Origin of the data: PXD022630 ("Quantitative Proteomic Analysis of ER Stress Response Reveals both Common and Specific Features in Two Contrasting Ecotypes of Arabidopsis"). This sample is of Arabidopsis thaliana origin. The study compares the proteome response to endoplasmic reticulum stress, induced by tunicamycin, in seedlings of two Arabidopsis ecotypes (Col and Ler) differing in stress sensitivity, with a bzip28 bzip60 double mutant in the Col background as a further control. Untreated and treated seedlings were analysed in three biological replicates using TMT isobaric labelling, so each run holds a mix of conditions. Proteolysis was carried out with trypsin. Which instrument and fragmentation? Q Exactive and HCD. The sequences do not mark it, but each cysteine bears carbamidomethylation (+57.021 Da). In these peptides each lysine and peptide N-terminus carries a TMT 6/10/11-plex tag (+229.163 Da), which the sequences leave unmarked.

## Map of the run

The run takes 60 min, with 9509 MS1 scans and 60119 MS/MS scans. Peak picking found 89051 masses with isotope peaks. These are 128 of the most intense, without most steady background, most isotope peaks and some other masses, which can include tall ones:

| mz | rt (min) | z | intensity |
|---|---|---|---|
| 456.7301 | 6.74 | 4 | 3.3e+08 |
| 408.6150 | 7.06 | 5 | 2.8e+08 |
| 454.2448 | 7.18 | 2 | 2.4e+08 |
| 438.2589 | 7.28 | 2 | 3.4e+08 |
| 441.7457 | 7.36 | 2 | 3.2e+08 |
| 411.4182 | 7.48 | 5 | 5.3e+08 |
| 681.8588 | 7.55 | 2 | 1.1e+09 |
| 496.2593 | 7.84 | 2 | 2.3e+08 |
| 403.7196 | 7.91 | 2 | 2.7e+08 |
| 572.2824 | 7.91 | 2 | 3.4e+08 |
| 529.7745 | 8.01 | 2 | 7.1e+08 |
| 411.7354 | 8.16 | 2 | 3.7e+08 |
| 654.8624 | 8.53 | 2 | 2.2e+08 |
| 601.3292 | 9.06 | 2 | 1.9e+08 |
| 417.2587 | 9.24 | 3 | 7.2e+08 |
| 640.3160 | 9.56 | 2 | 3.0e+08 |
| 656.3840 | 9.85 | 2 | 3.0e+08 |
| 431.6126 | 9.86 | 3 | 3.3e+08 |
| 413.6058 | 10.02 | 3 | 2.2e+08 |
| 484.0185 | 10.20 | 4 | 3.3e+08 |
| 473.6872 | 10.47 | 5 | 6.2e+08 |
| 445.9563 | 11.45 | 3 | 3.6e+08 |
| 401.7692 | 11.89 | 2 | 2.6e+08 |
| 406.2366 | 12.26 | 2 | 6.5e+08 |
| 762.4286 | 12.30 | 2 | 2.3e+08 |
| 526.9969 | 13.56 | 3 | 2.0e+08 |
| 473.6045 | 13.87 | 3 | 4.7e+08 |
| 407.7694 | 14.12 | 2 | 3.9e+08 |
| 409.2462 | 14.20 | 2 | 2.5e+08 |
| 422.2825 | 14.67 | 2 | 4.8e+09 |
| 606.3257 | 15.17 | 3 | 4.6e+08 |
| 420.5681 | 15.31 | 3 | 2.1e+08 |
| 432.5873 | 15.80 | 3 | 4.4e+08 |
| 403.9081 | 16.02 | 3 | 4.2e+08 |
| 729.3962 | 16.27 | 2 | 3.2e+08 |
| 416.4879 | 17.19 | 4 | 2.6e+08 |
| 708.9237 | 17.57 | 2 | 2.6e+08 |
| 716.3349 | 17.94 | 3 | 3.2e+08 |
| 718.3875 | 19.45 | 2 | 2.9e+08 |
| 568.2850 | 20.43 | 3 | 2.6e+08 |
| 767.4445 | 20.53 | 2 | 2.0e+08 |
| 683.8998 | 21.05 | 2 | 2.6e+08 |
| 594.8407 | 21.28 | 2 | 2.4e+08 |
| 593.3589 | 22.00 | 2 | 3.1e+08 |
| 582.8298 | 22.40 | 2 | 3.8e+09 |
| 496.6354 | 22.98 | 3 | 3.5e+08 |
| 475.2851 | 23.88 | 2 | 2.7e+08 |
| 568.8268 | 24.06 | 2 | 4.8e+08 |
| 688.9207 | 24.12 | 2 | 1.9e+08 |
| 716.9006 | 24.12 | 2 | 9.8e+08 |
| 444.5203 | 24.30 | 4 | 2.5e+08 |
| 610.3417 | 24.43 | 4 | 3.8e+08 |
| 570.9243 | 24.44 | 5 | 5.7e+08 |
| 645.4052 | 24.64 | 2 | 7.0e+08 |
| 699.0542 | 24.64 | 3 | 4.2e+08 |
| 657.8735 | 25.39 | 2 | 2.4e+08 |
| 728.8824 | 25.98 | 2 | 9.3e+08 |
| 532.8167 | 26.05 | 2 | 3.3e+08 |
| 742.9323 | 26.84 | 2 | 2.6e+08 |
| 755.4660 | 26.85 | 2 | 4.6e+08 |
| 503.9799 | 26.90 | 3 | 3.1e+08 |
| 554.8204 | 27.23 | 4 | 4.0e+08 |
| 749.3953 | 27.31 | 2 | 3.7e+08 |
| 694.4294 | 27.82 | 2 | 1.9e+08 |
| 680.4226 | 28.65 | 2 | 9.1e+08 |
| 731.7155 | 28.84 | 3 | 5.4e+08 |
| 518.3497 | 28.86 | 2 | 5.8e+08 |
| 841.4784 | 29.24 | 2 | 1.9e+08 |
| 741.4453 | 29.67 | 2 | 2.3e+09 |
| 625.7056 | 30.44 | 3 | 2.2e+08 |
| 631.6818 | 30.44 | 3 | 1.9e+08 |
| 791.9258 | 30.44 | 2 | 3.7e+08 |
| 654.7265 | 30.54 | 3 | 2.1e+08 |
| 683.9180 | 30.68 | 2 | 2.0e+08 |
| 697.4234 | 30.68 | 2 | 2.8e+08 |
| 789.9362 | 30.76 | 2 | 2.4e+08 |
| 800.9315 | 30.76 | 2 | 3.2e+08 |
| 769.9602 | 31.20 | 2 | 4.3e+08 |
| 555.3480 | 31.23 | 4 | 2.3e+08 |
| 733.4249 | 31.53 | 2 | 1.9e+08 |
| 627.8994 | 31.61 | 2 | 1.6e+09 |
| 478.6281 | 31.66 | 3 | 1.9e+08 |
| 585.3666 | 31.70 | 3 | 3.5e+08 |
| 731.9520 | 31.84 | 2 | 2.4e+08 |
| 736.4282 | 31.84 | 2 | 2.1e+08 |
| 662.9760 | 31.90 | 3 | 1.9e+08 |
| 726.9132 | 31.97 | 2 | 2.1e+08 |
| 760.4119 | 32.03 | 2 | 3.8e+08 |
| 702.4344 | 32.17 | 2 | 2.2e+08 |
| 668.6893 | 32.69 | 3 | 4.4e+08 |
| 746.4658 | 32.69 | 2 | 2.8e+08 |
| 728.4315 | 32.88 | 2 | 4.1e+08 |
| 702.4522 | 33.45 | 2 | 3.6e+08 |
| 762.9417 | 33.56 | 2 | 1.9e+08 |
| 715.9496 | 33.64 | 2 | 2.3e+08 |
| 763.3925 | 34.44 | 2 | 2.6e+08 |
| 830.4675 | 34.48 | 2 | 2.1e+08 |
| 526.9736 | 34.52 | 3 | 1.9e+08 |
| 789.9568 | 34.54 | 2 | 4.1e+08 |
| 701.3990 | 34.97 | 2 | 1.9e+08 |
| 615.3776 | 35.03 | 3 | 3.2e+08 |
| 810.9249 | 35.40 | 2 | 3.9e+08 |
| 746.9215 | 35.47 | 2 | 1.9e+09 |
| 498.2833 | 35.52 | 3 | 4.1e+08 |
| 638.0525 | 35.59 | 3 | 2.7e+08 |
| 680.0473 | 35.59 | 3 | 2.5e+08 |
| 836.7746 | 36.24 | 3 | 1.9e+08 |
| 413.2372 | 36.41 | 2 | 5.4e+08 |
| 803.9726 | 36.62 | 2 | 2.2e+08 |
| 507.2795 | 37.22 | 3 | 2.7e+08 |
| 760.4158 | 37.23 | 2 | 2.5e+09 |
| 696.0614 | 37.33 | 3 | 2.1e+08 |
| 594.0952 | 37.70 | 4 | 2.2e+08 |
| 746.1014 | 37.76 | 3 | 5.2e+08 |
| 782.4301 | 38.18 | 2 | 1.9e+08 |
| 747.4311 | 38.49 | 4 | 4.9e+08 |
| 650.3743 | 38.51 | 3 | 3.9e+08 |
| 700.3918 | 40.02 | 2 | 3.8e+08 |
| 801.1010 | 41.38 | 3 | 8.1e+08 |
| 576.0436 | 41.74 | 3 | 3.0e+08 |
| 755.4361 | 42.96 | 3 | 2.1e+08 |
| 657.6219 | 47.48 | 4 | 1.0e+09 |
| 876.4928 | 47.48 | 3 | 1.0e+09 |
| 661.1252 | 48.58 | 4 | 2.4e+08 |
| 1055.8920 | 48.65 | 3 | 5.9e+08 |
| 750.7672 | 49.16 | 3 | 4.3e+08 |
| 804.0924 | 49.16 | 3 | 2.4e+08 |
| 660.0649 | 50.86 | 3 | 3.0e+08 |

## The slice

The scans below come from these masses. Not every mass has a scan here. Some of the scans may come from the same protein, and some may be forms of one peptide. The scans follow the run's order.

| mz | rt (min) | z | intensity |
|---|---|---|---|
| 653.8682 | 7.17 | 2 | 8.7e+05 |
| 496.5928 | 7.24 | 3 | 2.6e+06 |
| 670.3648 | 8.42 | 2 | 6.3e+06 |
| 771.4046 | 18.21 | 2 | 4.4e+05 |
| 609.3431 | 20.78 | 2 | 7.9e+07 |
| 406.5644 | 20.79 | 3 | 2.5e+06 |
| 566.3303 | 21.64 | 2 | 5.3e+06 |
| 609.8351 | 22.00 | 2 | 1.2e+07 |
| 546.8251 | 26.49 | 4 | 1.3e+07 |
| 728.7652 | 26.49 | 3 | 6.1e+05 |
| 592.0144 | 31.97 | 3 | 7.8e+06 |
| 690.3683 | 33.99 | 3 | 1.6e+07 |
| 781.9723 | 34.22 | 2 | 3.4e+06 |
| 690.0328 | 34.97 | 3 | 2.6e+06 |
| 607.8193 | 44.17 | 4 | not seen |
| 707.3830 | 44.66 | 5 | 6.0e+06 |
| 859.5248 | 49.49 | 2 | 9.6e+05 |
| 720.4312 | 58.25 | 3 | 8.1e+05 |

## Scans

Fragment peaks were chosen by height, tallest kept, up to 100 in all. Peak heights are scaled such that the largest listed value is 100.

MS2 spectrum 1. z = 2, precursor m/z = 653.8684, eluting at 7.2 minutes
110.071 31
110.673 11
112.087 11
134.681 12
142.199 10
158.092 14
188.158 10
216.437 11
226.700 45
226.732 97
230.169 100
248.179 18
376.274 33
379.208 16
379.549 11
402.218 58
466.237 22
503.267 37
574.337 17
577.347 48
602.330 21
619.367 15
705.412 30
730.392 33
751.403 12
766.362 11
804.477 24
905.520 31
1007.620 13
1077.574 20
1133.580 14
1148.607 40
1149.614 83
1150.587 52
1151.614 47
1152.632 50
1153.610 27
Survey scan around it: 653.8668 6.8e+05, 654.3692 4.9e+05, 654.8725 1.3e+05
What each peak is: 230.169 [whole tag] | 376.274 [y1] | 402.218 [b2] | 503.267 [b3] | 574.337 [a4] | 577.347 [y4] | 602.330 [b4] | 705.412 [y5] | 730.392 [b5] | 804.477 [y6] | 905.520 [y7]
Interpretation: GDTVQGGSK (high, 99%)

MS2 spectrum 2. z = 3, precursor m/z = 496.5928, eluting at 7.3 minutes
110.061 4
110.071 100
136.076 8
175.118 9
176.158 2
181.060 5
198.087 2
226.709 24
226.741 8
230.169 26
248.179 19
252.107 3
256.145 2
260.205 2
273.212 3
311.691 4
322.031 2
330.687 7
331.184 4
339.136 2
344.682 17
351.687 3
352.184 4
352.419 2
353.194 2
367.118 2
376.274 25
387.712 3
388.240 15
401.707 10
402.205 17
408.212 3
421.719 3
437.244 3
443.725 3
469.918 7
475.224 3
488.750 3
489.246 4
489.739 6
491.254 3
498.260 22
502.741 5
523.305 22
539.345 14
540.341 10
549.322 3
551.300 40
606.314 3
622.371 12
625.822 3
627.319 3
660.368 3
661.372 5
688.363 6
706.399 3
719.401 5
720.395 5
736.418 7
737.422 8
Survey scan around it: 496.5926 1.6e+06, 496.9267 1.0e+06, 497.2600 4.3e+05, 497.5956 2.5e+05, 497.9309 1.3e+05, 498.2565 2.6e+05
What each peak is: 110.071 [H immonium] | 136.076 [Y immonium] | 230.169 [whole tag] | 252.107 [int HN] | 344.682 [b4^2] | 376.274 [y1] | 388.240 [b2] | 401.707 [b5^2] | 475.224 [b6^2] | 523.305 [a3] | 539.345 [y2] | 540.341 [y2 M+1] | 551.300 [b3] | 622.371 [y3-CH4SO] | 660.368 [a4] | 688.363 [b4] | 736.418 [y4-CH4SO]
Interpretation: TGYHNM[+15.9949]YK (high, 99%)

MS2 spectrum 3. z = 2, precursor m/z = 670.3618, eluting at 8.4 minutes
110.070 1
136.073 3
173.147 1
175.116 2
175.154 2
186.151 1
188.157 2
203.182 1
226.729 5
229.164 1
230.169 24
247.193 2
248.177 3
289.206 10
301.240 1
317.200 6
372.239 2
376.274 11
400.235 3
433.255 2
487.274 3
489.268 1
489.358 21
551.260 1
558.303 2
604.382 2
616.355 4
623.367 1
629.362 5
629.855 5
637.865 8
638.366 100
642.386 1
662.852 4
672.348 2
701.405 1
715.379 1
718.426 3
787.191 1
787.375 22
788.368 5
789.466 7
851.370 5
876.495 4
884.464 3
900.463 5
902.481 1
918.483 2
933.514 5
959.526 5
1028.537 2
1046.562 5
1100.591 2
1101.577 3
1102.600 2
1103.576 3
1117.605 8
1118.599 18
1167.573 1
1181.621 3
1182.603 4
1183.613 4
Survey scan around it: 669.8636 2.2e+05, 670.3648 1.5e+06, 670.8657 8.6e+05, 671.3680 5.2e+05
What each peak is: 230.169 [whole tag] | 289.206 [a1] | 317.200 [b1] | 376.274 [y1] | 400.235 [b2-CH4SO] | 487.274 [b3-CH4SO] | 489.358 [y2] | 551.260 [b3] | 558.303 [b4-CH4SO] | 604.382 [y3] | 638.366 [precursor-CH4SO^2] | 672.348 [b5-CH4SO] | 701.405 [y4-NH3] | 718.426 [y4] | 787.375 [b6-CH4SO] | 788.368 [b6-CH4SO M+1] | 789.466 [y5] | 851.370 [b6] | 876.495 [y6] | 900.463 [b7-CH4SO] | 959.526 [y7-CH4SO]
Interpretation: SM[+15.9949]SANDIK (fairly high, 90%)

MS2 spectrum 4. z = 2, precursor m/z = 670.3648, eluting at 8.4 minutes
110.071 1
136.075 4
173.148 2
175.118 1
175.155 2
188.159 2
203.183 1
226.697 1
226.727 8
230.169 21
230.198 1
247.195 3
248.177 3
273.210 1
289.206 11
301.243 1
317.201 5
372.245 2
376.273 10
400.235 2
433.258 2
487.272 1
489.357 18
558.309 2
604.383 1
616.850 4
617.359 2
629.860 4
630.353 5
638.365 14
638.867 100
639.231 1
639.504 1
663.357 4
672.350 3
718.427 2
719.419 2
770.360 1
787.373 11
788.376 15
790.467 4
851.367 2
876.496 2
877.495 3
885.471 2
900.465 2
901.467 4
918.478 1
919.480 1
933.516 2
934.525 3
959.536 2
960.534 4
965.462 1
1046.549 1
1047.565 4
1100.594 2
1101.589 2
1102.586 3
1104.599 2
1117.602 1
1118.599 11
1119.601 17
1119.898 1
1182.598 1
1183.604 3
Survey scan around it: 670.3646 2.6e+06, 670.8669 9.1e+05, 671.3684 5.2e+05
The same precursor as scan 3 and at about the same time. Shared peaks include scan 3's b1, b6, y1, y2, y3, y4 and y6.
What each peak is: 230.169 [whole tag] | 289.206 [a1] | 317.201 [b1] | 376.273 [y1] | 400.235 [b2-CH4SO] | 487.272 [b3-CH4SO] | 489.357 [y2] | 558.309 [b4-CH4SO] | 604.383 [y3] | 638.365 [precursor-CH4SO^2] | 672.350 [b5-CH4SO] | 718.427 [y4] | 787.373 [b6-CH4SO] | 851.367 [b6] | 876.496 [y6] | 900.465 [b7-CH4SO] | 959.536 [y7-CH4SO]
Interpretation: SM[+15.9949]SANDIK (fairly high, 90%)

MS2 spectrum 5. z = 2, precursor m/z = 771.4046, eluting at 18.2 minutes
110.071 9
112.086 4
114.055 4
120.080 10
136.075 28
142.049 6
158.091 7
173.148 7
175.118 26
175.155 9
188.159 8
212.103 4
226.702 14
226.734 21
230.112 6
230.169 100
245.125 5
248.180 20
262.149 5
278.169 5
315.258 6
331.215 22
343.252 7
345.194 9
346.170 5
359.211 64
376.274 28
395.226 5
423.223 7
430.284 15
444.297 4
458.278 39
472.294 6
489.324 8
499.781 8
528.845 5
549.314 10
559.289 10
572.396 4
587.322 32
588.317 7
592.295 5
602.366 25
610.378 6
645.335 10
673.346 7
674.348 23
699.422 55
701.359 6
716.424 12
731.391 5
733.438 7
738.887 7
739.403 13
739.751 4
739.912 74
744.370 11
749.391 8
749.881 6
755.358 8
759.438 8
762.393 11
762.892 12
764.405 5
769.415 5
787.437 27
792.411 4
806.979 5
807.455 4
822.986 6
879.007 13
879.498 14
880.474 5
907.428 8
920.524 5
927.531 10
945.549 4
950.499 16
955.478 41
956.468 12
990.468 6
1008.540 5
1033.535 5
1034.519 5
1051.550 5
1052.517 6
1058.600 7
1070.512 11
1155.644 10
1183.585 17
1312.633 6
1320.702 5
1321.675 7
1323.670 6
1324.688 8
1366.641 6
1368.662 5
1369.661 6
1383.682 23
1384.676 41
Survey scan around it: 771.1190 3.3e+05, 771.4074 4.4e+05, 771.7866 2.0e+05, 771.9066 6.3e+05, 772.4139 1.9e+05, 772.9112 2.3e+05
What each peak is: 112.086 [R-NH3 immonium] | 136.075 [Y immonium] | 158.091 [y1-NH3] | 175.118 [y1] | 230.169 [whole tag] | 245.125 [y2-NH3] | 262.149 [y2] | 331.215 [a1] | 346.170 [y3-NH3] | 359.211 [b1] | 444.297 [a2] | 472.294 [b2] | 587.322 [b3] | 588.317 [b3 M+1] | 592.295 [y5] | 674.348 [b4] | 755.358 [y6] | 759.438 [a5] | 762.393 [precursor-H2O^2] | 762.892 [precursor-NH3^2] | 769.415 [b5-H2O] | 787.437 [b5] | 950.499 [b6] | 955.478 [y8] | 956.468 [y8 M+1] | 1033.535 [b7-H2O] | 1034.519 [b7-NH3] | 1051.550 [b7] | 1070.512 [y9] | 1183.585 [y10]
Interpretation: ELN[+0.9840]SIYTQTSR (high, 99%)

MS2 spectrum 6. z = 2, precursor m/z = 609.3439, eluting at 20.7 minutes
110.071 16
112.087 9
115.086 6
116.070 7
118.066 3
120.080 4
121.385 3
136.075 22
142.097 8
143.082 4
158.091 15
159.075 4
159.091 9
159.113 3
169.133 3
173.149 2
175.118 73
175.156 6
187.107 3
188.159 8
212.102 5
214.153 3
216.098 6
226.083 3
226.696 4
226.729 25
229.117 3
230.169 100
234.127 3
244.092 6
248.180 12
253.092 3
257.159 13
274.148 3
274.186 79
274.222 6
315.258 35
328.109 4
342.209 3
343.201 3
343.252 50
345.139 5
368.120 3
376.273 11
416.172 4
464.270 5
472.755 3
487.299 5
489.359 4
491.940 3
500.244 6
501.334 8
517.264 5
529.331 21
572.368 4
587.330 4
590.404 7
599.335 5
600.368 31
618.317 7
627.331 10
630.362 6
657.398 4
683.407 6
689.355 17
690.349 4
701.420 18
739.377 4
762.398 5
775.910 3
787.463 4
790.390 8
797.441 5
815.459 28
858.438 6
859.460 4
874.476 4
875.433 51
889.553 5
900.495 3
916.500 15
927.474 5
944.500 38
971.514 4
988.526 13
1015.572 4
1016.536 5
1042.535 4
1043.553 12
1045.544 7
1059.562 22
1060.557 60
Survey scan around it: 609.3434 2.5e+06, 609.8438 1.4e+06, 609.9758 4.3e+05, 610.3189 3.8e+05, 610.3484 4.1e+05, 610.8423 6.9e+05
What each peak is: 112.087 [R-NH3 immonium] | 158.091 [y1-NH3] | 159.091 [W immonium] | 175.118 [y1] | 216.098 [int TN] | 226.083 [int NE-H2O] | 229.117 [int EV] | 230.169 [whole tag] | 244.092 [int NE] | 257.159 [y2-NH3] | 274.186 [y2] | 315.258 [a1] | 343.252 [b1] | 345.139 [int TNE] | 416.172 [int ATNE] | 500.244 [y4-NH3] | 501.334 [a2] | 529.331 [b2] | 572.368 [a3] | 600.368 [b3] | 618.317 [y5] | 683.407 [b4-H2O] | 689.355 [y6] | 690.349 [y6 M+1] | 701.420 [b4] | 787.463 [a5] | 797.441 [b5-H2O] | 815.459 [b5] | 875.433 [y7] | 916.500 [a6] | 927.474 [b6-NH3] | 944.500 [b6]
Interpretation: LWATNEVR (high, 99%)

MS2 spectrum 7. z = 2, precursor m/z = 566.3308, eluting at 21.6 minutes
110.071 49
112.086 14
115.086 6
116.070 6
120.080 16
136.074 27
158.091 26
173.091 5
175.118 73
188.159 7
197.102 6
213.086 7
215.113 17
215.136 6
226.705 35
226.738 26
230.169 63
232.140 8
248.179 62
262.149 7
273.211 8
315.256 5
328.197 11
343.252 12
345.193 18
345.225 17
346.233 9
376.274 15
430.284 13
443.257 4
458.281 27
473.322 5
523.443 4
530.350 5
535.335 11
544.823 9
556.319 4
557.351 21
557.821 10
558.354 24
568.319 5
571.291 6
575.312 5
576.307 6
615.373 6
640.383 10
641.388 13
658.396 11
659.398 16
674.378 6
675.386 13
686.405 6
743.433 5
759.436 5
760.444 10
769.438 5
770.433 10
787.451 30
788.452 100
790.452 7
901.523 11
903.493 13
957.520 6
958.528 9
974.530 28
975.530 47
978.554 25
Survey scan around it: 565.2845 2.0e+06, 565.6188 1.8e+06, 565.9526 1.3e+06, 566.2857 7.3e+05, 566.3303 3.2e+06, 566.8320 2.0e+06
What each peak is: 112.086 [R-NH3 immonium] | 158.091 [y1-NH3] | 175.118 [y1] | 215.113 [y2-NH3] | 230.169 [whole tag] | 232.140 [y2] | 328.197 [y3-NH3] | 345.193 [b1] | 345.225 [y3] | 430.284 [a2] | 458.281 [b2] | 557.351 [b3] | 557.821 [precursor-NH3^2] | 575.312 [y5] | 640.383 [b4-H2O] | 658.396 [b4] | 674.378 [y6] | 759.436 [a5] | 769.438 [b5-H2O] | 770.433 [y7-NH3] | 787.451 [b5] | 957.520 [b7]
Interpretation: DLVTELGR (high, 99%)

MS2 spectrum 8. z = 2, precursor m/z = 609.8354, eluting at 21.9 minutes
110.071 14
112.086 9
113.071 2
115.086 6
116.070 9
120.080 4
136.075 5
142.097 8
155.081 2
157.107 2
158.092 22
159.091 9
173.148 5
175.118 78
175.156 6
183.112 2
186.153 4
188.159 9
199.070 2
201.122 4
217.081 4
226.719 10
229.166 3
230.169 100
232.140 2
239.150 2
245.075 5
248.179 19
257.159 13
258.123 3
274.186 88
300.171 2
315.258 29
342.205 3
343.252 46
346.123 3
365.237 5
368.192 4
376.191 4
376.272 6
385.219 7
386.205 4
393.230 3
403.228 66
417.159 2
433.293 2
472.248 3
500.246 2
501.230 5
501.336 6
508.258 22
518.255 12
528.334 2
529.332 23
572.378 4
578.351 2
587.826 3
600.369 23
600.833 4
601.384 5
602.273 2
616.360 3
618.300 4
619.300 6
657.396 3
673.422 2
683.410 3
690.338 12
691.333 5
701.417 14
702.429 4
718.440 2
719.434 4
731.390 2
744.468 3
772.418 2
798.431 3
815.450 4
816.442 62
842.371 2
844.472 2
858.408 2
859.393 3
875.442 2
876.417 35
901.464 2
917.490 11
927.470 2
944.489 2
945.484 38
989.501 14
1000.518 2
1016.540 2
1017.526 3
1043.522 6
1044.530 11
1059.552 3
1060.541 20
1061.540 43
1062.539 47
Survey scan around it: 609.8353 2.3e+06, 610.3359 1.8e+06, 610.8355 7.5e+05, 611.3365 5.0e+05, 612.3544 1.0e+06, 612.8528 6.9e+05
Against scan 6, the neutral mass is about 0.98 Da heavier. Recurring here: scan 6's b1, b2, b3, b4, y1 and y2. Shifted by that mass: scan 6's b5 to 816.442, b6 to 945.484, y5 to 619.300, y6 to 690.338, y7 to 876.417.
What each peak is: 112.086 [R-NH3 immonium] | 157.107 [y1-H2O] | 158.092 [y1-NH3] | 159.091 [W immonium] | 175.118 [y1] | 199.070 [int TN[+0.9840]-H2O] | 217.081 [int TN[+0.9840]] | 230.169 [whole tag] | 245.075 [int N[+0.9840]E] | 257.159 [y2-NH3] | 258.123 [int WA] | 274.186 [y2] | 315.258 [a1] | 343.252 [b1] | 346.123 [int TN[+0.9840]E] | 385.219 [y3-H2O] | 386.205 [y3-NH3] | 403.228 [y3] | 417.159 [int ATN[+0.9840]E] | 500.246 [y4-H2O] | 501.230 [y4-NH3] | 501.336 [a2] | 518.255 [y4] | 529.332 [b2] | 572.378 [a3] | 600.369 [b3] | 600.833 [precursor-H2O^2] | 602.273 [y5-NH3] | 619.300 [y5] | 673.422 [a4] | 683.410 [b4-H2O] | 690.338 [y6] | 691.333 [y6 M+1] | 701.417 [b4] | 702.429 [b4 M+1] | 798.431 [b5-H2O] | 816.442 [b5] | 858.408 [y7-H2O] | 859.393 [y7-NH3] | 876.417 [y7] | 917.490 [a6] | 927.470 [b6-H2O] | 945.484 [b6]
Interpretation: LWATN[+0.9840]EVR (high, 99%)

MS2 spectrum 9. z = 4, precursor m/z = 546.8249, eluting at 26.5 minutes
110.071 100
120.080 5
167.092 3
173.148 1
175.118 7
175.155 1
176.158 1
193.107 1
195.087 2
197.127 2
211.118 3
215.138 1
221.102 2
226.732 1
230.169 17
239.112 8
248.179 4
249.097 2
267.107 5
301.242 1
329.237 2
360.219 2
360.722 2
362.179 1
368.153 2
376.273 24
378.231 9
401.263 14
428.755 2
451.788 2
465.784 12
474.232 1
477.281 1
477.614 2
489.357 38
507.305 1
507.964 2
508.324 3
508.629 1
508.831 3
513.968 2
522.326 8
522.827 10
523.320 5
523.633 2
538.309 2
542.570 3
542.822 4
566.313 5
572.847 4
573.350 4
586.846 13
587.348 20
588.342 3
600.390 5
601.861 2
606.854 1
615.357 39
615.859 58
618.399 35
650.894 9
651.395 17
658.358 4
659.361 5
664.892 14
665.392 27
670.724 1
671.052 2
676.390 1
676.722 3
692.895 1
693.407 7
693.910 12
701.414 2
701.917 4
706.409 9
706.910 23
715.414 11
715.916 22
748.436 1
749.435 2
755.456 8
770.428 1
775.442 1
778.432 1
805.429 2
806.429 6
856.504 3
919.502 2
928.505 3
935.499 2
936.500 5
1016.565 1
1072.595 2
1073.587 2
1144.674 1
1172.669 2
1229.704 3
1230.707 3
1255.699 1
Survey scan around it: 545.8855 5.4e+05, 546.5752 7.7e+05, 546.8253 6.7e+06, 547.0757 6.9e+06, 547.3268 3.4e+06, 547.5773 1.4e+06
What each peak is: 110.071 [H immonium] | 211.118 [int TH-CO] | 221.102 [int TH-H2O] | 230.169 [whole tag] | 239.112 [int TH] | 249.097 [int HE-H2O] | 267.107 [int HE] | 301.242 [a1] | 329.237 [b1] | 368.153 [int THE] | 376.273 [y1] | 378.231 [y4^2] | 401.263 [b3^2] | 428.755 [y5^2] | 465.784 [b4^2] | 489.357 [y2] | 522.326 [b5^2] | 522.827 [b5^2 M+1] | 523.320 [b5^2 M+2] | 542.570 [precursor-NH3^4] | 542.822 [precursor-NH3^4 M+1] | 586.846 [b6^2] | 600.390 [y3-H2O] | 615.357 [b7^2] | 615.859 [b7^2 M+1] | 618.399 [y3] | 664.892 [b8^2] | 706.409 [b9-H2O^2] | 715.414 [b9^2] | 755.456 [y4] | 856.504 [y5] | 1229.704 [b7] | 1230.707 [b7 M+1]
Interpretation: VKDELEGVTHELK (high, 99%)

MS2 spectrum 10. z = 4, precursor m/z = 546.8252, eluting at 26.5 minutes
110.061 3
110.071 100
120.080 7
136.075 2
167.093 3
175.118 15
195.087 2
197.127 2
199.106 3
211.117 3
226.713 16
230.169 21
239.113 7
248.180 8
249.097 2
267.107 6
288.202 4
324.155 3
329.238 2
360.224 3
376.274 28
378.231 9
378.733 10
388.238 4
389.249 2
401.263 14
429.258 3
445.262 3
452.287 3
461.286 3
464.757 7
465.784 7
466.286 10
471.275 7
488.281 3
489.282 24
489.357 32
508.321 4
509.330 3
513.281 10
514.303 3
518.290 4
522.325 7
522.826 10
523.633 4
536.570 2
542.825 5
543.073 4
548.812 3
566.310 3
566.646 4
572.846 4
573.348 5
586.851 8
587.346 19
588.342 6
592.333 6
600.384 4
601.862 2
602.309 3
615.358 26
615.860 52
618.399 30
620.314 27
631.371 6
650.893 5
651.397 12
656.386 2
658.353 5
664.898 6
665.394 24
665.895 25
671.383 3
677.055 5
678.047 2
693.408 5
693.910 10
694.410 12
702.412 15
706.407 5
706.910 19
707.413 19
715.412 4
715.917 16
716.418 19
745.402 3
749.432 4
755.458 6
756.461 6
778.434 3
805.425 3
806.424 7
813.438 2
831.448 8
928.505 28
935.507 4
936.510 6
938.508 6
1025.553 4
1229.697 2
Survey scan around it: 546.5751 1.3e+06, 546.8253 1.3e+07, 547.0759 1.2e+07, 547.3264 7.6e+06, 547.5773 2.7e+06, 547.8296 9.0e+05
The same precursor as scan 9 and at about the same time. Shared peaks include that scan's b7^2, b8^2, b9^2, y1, y2, y3, y4 and y4^2.
What each peak is: 110.071 [H immonium] | 230.169 [whole tag] | 329.238 [b1] | 376.274 [y1] | 378.231 [y4^2] | 401.263 [b3^2] | 465.784 [b4^2] | 489.357 [y2] | 522.325 [b5^2] | 586.851 [b6^2] | 600.384 [y3-H2O] | 615.358 [b7^2] | 618.399 [y3] | 664.898 [b8^2] | 706.407 [b9-H2O^2] | 715.412 [b9^2] | 755.458 [y4] | 1229.697 [b7]
Interpretation: VKDELEGVTHELK (high, 99%)

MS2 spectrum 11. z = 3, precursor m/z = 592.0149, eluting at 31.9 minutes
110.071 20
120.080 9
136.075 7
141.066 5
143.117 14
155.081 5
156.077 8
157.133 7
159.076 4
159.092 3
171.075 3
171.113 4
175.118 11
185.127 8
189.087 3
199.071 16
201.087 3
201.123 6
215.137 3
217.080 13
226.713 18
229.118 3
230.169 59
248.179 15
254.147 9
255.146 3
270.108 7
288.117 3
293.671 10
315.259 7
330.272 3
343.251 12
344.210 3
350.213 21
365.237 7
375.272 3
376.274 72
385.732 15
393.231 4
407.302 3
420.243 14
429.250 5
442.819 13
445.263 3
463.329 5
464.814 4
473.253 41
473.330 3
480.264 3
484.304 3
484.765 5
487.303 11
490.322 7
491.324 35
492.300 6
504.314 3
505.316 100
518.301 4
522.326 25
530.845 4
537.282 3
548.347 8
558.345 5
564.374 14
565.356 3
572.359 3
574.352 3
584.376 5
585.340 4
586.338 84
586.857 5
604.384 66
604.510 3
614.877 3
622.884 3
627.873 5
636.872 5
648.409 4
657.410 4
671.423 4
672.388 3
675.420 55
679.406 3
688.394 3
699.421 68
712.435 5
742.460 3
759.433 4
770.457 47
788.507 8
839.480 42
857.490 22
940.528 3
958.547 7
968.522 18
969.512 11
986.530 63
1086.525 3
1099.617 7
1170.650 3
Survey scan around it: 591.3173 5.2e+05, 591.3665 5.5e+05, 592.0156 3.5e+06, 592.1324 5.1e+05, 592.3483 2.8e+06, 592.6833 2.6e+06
What each peak is: 141.066 [int AS-H2O] | 143.117 [int AV-CO] | 157.133 [int LA-CO] | 159.076 [int AS] | 171.113 [int AV] | 185.127 [int LA] | 189.087 [int SE-CO] | 199.071 [int SE-H2O] | 201.123 [int VE-CO] | 217.080 [int SE] | 229.118 [int VE] | 230.169 [whole tag] | 270.108 [int ASE-H2O] | 288.117 [int ASE] | 344.210 [b1] | 376.274 [y1] | 445.263 [a2] | 473.253 [b2] | 487.303 [y2-H2O] | 505.316 [y2] | 558.345 [a3] | 586.338 [b3] | 604.384 [y3] | 657.410 [y4-H2O] | 671.423 [a4] | 675.420 [y4] | 699.421 [b4] | 742.460 [a5] | 770.457 [b5] | 788.507 [y5] | 839.480 [b6-H2O] | 857.490 [b6] | 958.547 [a7] | 968.522 [b7-H2O] | 969.512 [b7-NH3] | 986.530 [b7] | 1099.617 [b8] | 1170.650 [b9]
Interpretation: NEILASELAVEK (high, 99%)

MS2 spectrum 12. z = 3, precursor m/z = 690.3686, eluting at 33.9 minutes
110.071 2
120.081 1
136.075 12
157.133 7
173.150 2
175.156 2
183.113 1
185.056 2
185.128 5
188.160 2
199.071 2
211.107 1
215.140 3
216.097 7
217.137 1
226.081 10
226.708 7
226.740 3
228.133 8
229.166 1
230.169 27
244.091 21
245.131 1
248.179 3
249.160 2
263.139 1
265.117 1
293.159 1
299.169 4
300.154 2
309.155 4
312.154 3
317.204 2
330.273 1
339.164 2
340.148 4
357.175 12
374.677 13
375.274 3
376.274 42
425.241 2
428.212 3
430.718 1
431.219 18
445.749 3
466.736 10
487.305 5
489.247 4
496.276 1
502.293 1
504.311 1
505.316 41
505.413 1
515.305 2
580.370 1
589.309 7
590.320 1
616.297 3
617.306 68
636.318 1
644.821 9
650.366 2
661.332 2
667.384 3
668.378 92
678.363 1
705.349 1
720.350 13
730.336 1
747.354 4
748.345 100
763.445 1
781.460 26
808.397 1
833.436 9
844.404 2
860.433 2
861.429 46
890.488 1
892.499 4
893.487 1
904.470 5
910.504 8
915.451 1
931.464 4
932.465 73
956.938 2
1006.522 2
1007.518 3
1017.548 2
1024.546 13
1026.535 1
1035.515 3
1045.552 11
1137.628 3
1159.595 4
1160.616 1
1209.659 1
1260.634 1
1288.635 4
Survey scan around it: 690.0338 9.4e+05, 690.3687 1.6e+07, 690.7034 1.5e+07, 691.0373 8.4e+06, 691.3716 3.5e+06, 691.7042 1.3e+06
What each peak is: 136.075 [Y immonium] | 157.133 [int LA-CO] | 185.128 [int LA] | 216.097 [int NE-CO] | 217.137 [int ML-CO] | 226.081 [int NE-H2O] | 228.133 [int IN] | 230.169 [whole tag] | 244.091 [int NE] | 245.131 [int ML] | 299.169 [int AIN] | 317.204 [b1] | 339.164 [int INE-H2O] | 357.175 [int INE] | 376.274 [y1] | 428.212 [int AINE] | 487.305 [y2-H2O] | 489.247 [b3] | 505.316 [y2] | 589.309 [a4] | 590.320 [a4 M+1] | 617.306 [b4] | 650.366 [y3-H2O] | 668.378 [y3] | 720.350 [a5] | 730.336 [b5-H2O] | 748.345 [b5] | 763.445 [y4-H2O] | 781.460 [y4] | 833.436 [a6] | 844.404 [b6-NH3] | 861.429 [b6] | 892.499 [y5-H2O] | 904.470 [a7] | 910.504 [y5] | 932.465 [b7] | 1007.518 [y6-NH3] | 1017.548 [a8] | 1024.546 [y6] | 1045.552 [b8] | 1137.628 [y7] | 1159.595 [b9] | 1160.616 [b9 M+1] | 1260.634 [a10] | 1288.635 [b10]
Interpretation: SN[+0.9840]GQMLAINEIYEK (high, 98%)

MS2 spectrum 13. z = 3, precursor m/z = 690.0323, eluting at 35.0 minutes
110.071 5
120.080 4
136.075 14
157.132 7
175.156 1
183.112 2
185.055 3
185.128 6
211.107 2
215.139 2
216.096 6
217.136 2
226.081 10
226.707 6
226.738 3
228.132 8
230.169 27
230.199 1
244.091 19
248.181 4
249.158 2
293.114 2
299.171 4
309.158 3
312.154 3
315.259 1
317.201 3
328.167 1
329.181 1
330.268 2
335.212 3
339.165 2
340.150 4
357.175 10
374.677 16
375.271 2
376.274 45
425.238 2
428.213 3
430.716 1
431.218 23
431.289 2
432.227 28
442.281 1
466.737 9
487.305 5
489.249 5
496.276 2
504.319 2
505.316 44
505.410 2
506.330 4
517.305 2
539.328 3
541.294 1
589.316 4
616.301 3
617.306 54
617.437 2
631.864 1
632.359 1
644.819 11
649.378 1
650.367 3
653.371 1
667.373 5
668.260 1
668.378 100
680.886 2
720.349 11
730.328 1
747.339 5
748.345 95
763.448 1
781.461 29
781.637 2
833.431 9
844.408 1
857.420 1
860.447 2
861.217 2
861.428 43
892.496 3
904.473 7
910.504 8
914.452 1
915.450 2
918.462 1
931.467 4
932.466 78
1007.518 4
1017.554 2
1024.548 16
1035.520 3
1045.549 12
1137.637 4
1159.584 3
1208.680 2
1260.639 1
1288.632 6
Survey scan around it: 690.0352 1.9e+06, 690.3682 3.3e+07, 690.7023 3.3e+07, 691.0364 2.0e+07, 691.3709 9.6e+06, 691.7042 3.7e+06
Against scan 12, this peptide measures about 1.01 Da lighter. The peaks in common include that scan's b1, y1, y2, y3, y4, y5, y6 and y7.
What each peak is: 136.075 [Y immonium] | 230.169 [whole tag] | 299.171 [int AIN] | 317.201 [b1] | 339.165 [int INE-H2O] | 357.175 [int INE] | 376.274 [y1] | 428.213 [int AINE] | 487.305 [y2-H2O] | 505.316 [y2] | 650.367 [y3-H2O] | 668.378 [y3] | 730.328 [b5-NH3] | 763.448 [y4-H2O] | 781.461 [y4] | 860.447 [b6] | 892.496 [y5-H2O] | 910.504 [y5] | 914.452 [b7-NH3] | 1007.518 [y6-NH3] | 1024.548 [y6] | 1137.637 [y7] | 1208.680 [y8]
Interpretation: SNGQMLAINEIYEK (fairly high, 90%)

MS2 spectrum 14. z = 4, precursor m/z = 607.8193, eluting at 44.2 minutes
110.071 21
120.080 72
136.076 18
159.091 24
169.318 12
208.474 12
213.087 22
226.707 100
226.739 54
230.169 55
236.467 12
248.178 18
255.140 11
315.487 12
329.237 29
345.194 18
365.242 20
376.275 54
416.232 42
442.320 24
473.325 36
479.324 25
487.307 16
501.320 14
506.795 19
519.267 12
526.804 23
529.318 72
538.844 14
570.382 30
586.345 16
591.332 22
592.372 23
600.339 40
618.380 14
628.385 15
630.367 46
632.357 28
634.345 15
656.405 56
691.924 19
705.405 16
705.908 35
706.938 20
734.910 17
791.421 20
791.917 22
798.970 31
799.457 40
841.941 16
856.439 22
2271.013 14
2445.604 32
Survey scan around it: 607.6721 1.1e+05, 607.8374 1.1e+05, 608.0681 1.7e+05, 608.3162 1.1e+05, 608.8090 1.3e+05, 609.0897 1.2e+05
What each peak is: no ion series assigned
Interpretation: not identified

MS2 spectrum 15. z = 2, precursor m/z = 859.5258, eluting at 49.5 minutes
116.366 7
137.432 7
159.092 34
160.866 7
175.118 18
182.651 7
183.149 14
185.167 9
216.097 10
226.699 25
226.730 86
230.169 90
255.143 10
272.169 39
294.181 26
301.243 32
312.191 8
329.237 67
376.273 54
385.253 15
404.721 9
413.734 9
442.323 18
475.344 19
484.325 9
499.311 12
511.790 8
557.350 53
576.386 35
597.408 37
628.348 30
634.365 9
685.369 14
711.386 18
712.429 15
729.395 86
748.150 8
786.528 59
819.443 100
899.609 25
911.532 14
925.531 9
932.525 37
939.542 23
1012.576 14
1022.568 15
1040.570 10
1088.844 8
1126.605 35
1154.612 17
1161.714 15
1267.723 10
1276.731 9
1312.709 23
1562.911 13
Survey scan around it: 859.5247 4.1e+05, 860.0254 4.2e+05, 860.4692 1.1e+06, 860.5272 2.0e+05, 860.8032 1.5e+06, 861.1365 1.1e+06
What each peak is: 230.169 [whole tag] | 294.181 [int PIT-H2O] | 301.243 [a1] | 312.191 [int PIT] | 329.237 [b1] | 376.273 [y1] | 385.253 [y5-NH3^2] | 442.323 [b2] | 475.344 [y2] | 499.311 [y7-NH3^2] | 557.350 [b3] | 576.386 [y3] | 786.528 [y5] | 819.443 [b5] | 899.609 [y6] | 932.525 [b6] | 1161.714 [y8] | 1276.731 [y9]
Interpretation: VIDFDLPITVK (high, 99%)

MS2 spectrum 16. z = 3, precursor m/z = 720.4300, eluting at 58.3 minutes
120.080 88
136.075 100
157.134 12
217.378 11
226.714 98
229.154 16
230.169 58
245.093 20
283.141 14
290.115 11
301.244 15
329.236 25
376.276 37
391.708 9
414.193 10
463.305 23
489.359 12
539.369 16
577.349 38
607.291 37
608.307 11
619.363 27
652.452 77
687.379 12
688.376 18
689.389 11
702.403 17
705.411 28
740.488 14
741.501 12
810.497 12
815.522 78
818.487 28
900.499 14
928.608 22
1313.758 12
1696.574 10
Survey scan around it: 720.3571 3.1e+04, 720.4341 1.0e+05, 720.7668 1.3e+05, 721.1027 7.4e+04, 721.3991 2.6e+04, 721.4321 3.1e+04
What each peak is: 136.075 [Y immonium] | 230.169 [whole tag] | 301.244 [a1] | 329.236 [b1] | 376.276 [y1] | 414.193 [int LAND] | 463.305 [y2] | 539.369 [b3] | 577.349 [y3] | 652.452 [b4] | 687.379 [y4-H2O] | 688.376 [y4-NH3] | 689.389 [y4-NH3 M+1] | 705.411 [y4] | 815.522 [b5] | 818.487 [y5] | 928.608 [b6]
Interpretation: VPLLYLANDILQNSK (high, 99%)

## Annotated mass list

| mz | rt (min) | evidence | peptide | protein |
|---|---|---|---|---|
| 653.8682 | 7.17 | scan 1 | GDTVQGGSK | Elongation factor P (EF-P) family protein (A0A654F590) |
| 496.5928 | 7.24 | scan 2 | TGYHNM[+15.9949]YK | RPL18AB (or a close relative) |
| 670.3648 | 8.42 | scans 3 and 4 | SM[+15.9949]SANDIK | Elongation factor P (EF-P) family protein (A0A654F590) |
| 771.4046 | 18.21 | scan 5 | ELN[+0.9840]SIYTQTSR | MFP1 (A0A178VGM4) |
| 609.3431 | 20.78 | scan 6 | LWATNEVR | RPL18AB |
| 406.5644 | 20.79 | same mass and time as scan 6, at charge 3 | LWATNEVR | RPL18AB |
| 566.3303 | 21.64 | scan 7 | DLVTELGR | MFP1 (A0A178VGM4) |
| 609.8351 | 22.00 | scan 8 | LWATN[+0.9840]EVR | RPL18AB |
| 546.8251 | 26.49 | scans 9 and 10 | VKDELEGVTHELK | MFP1 (A0A178VGM4) |
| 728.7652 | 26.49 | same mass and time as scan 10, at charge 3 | VKDELEGVTHELK | MFP1 (A0A178VGM4) |
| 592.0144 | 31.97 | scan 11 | NEILASELAVEK | MFP1 (A0A178VGM4) |
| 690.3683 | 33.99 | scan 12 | SN[+0.9840]GQMLAINEIYEK | RPL18AB |
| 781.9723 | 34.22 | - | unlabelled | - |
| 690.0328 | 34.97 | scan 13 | SNGQMLAINEIYEK | RPL18AB |
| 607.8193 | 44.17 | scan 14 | unlabelled | - |
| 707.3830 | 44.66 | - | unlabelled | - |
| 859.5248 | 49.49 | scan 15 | VIDFDLPITVK | Elongation factor P (EF-P) family protein (A0A654F590) |
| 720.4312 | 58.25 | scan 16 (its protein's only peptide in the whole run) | VPLLYLANDILQNSK | a variant or close relative of At3g26990 (Q66GK1) (rests on one peptide) |

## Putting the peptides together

- Scans 1, 3, 4 and 15: 3 peptides of Elongation factor P (EF-P) family protein (At3g08740, A0A654F590). These scans cover residues 52-59, 171-181 and 193-201 of its 236 residues.
- Scans 2, 6, 8, 12 and 13: 3 peptides of Large ribosomal subunit protein eL20y (RPL18AB, P51418). These scans cover residues 31-38, 56-69 and 87-94 of its 178 residues. 1 of the peptides could also come from a close relative.
- Scans 5, 7, 9, 10 and 11: 4 peptides of MFP1 (AXX17_At3g16790, A0A178VGM4). These scans cover residues 210-217, 298-308, 500-511 and 517-529 of its 723 residues.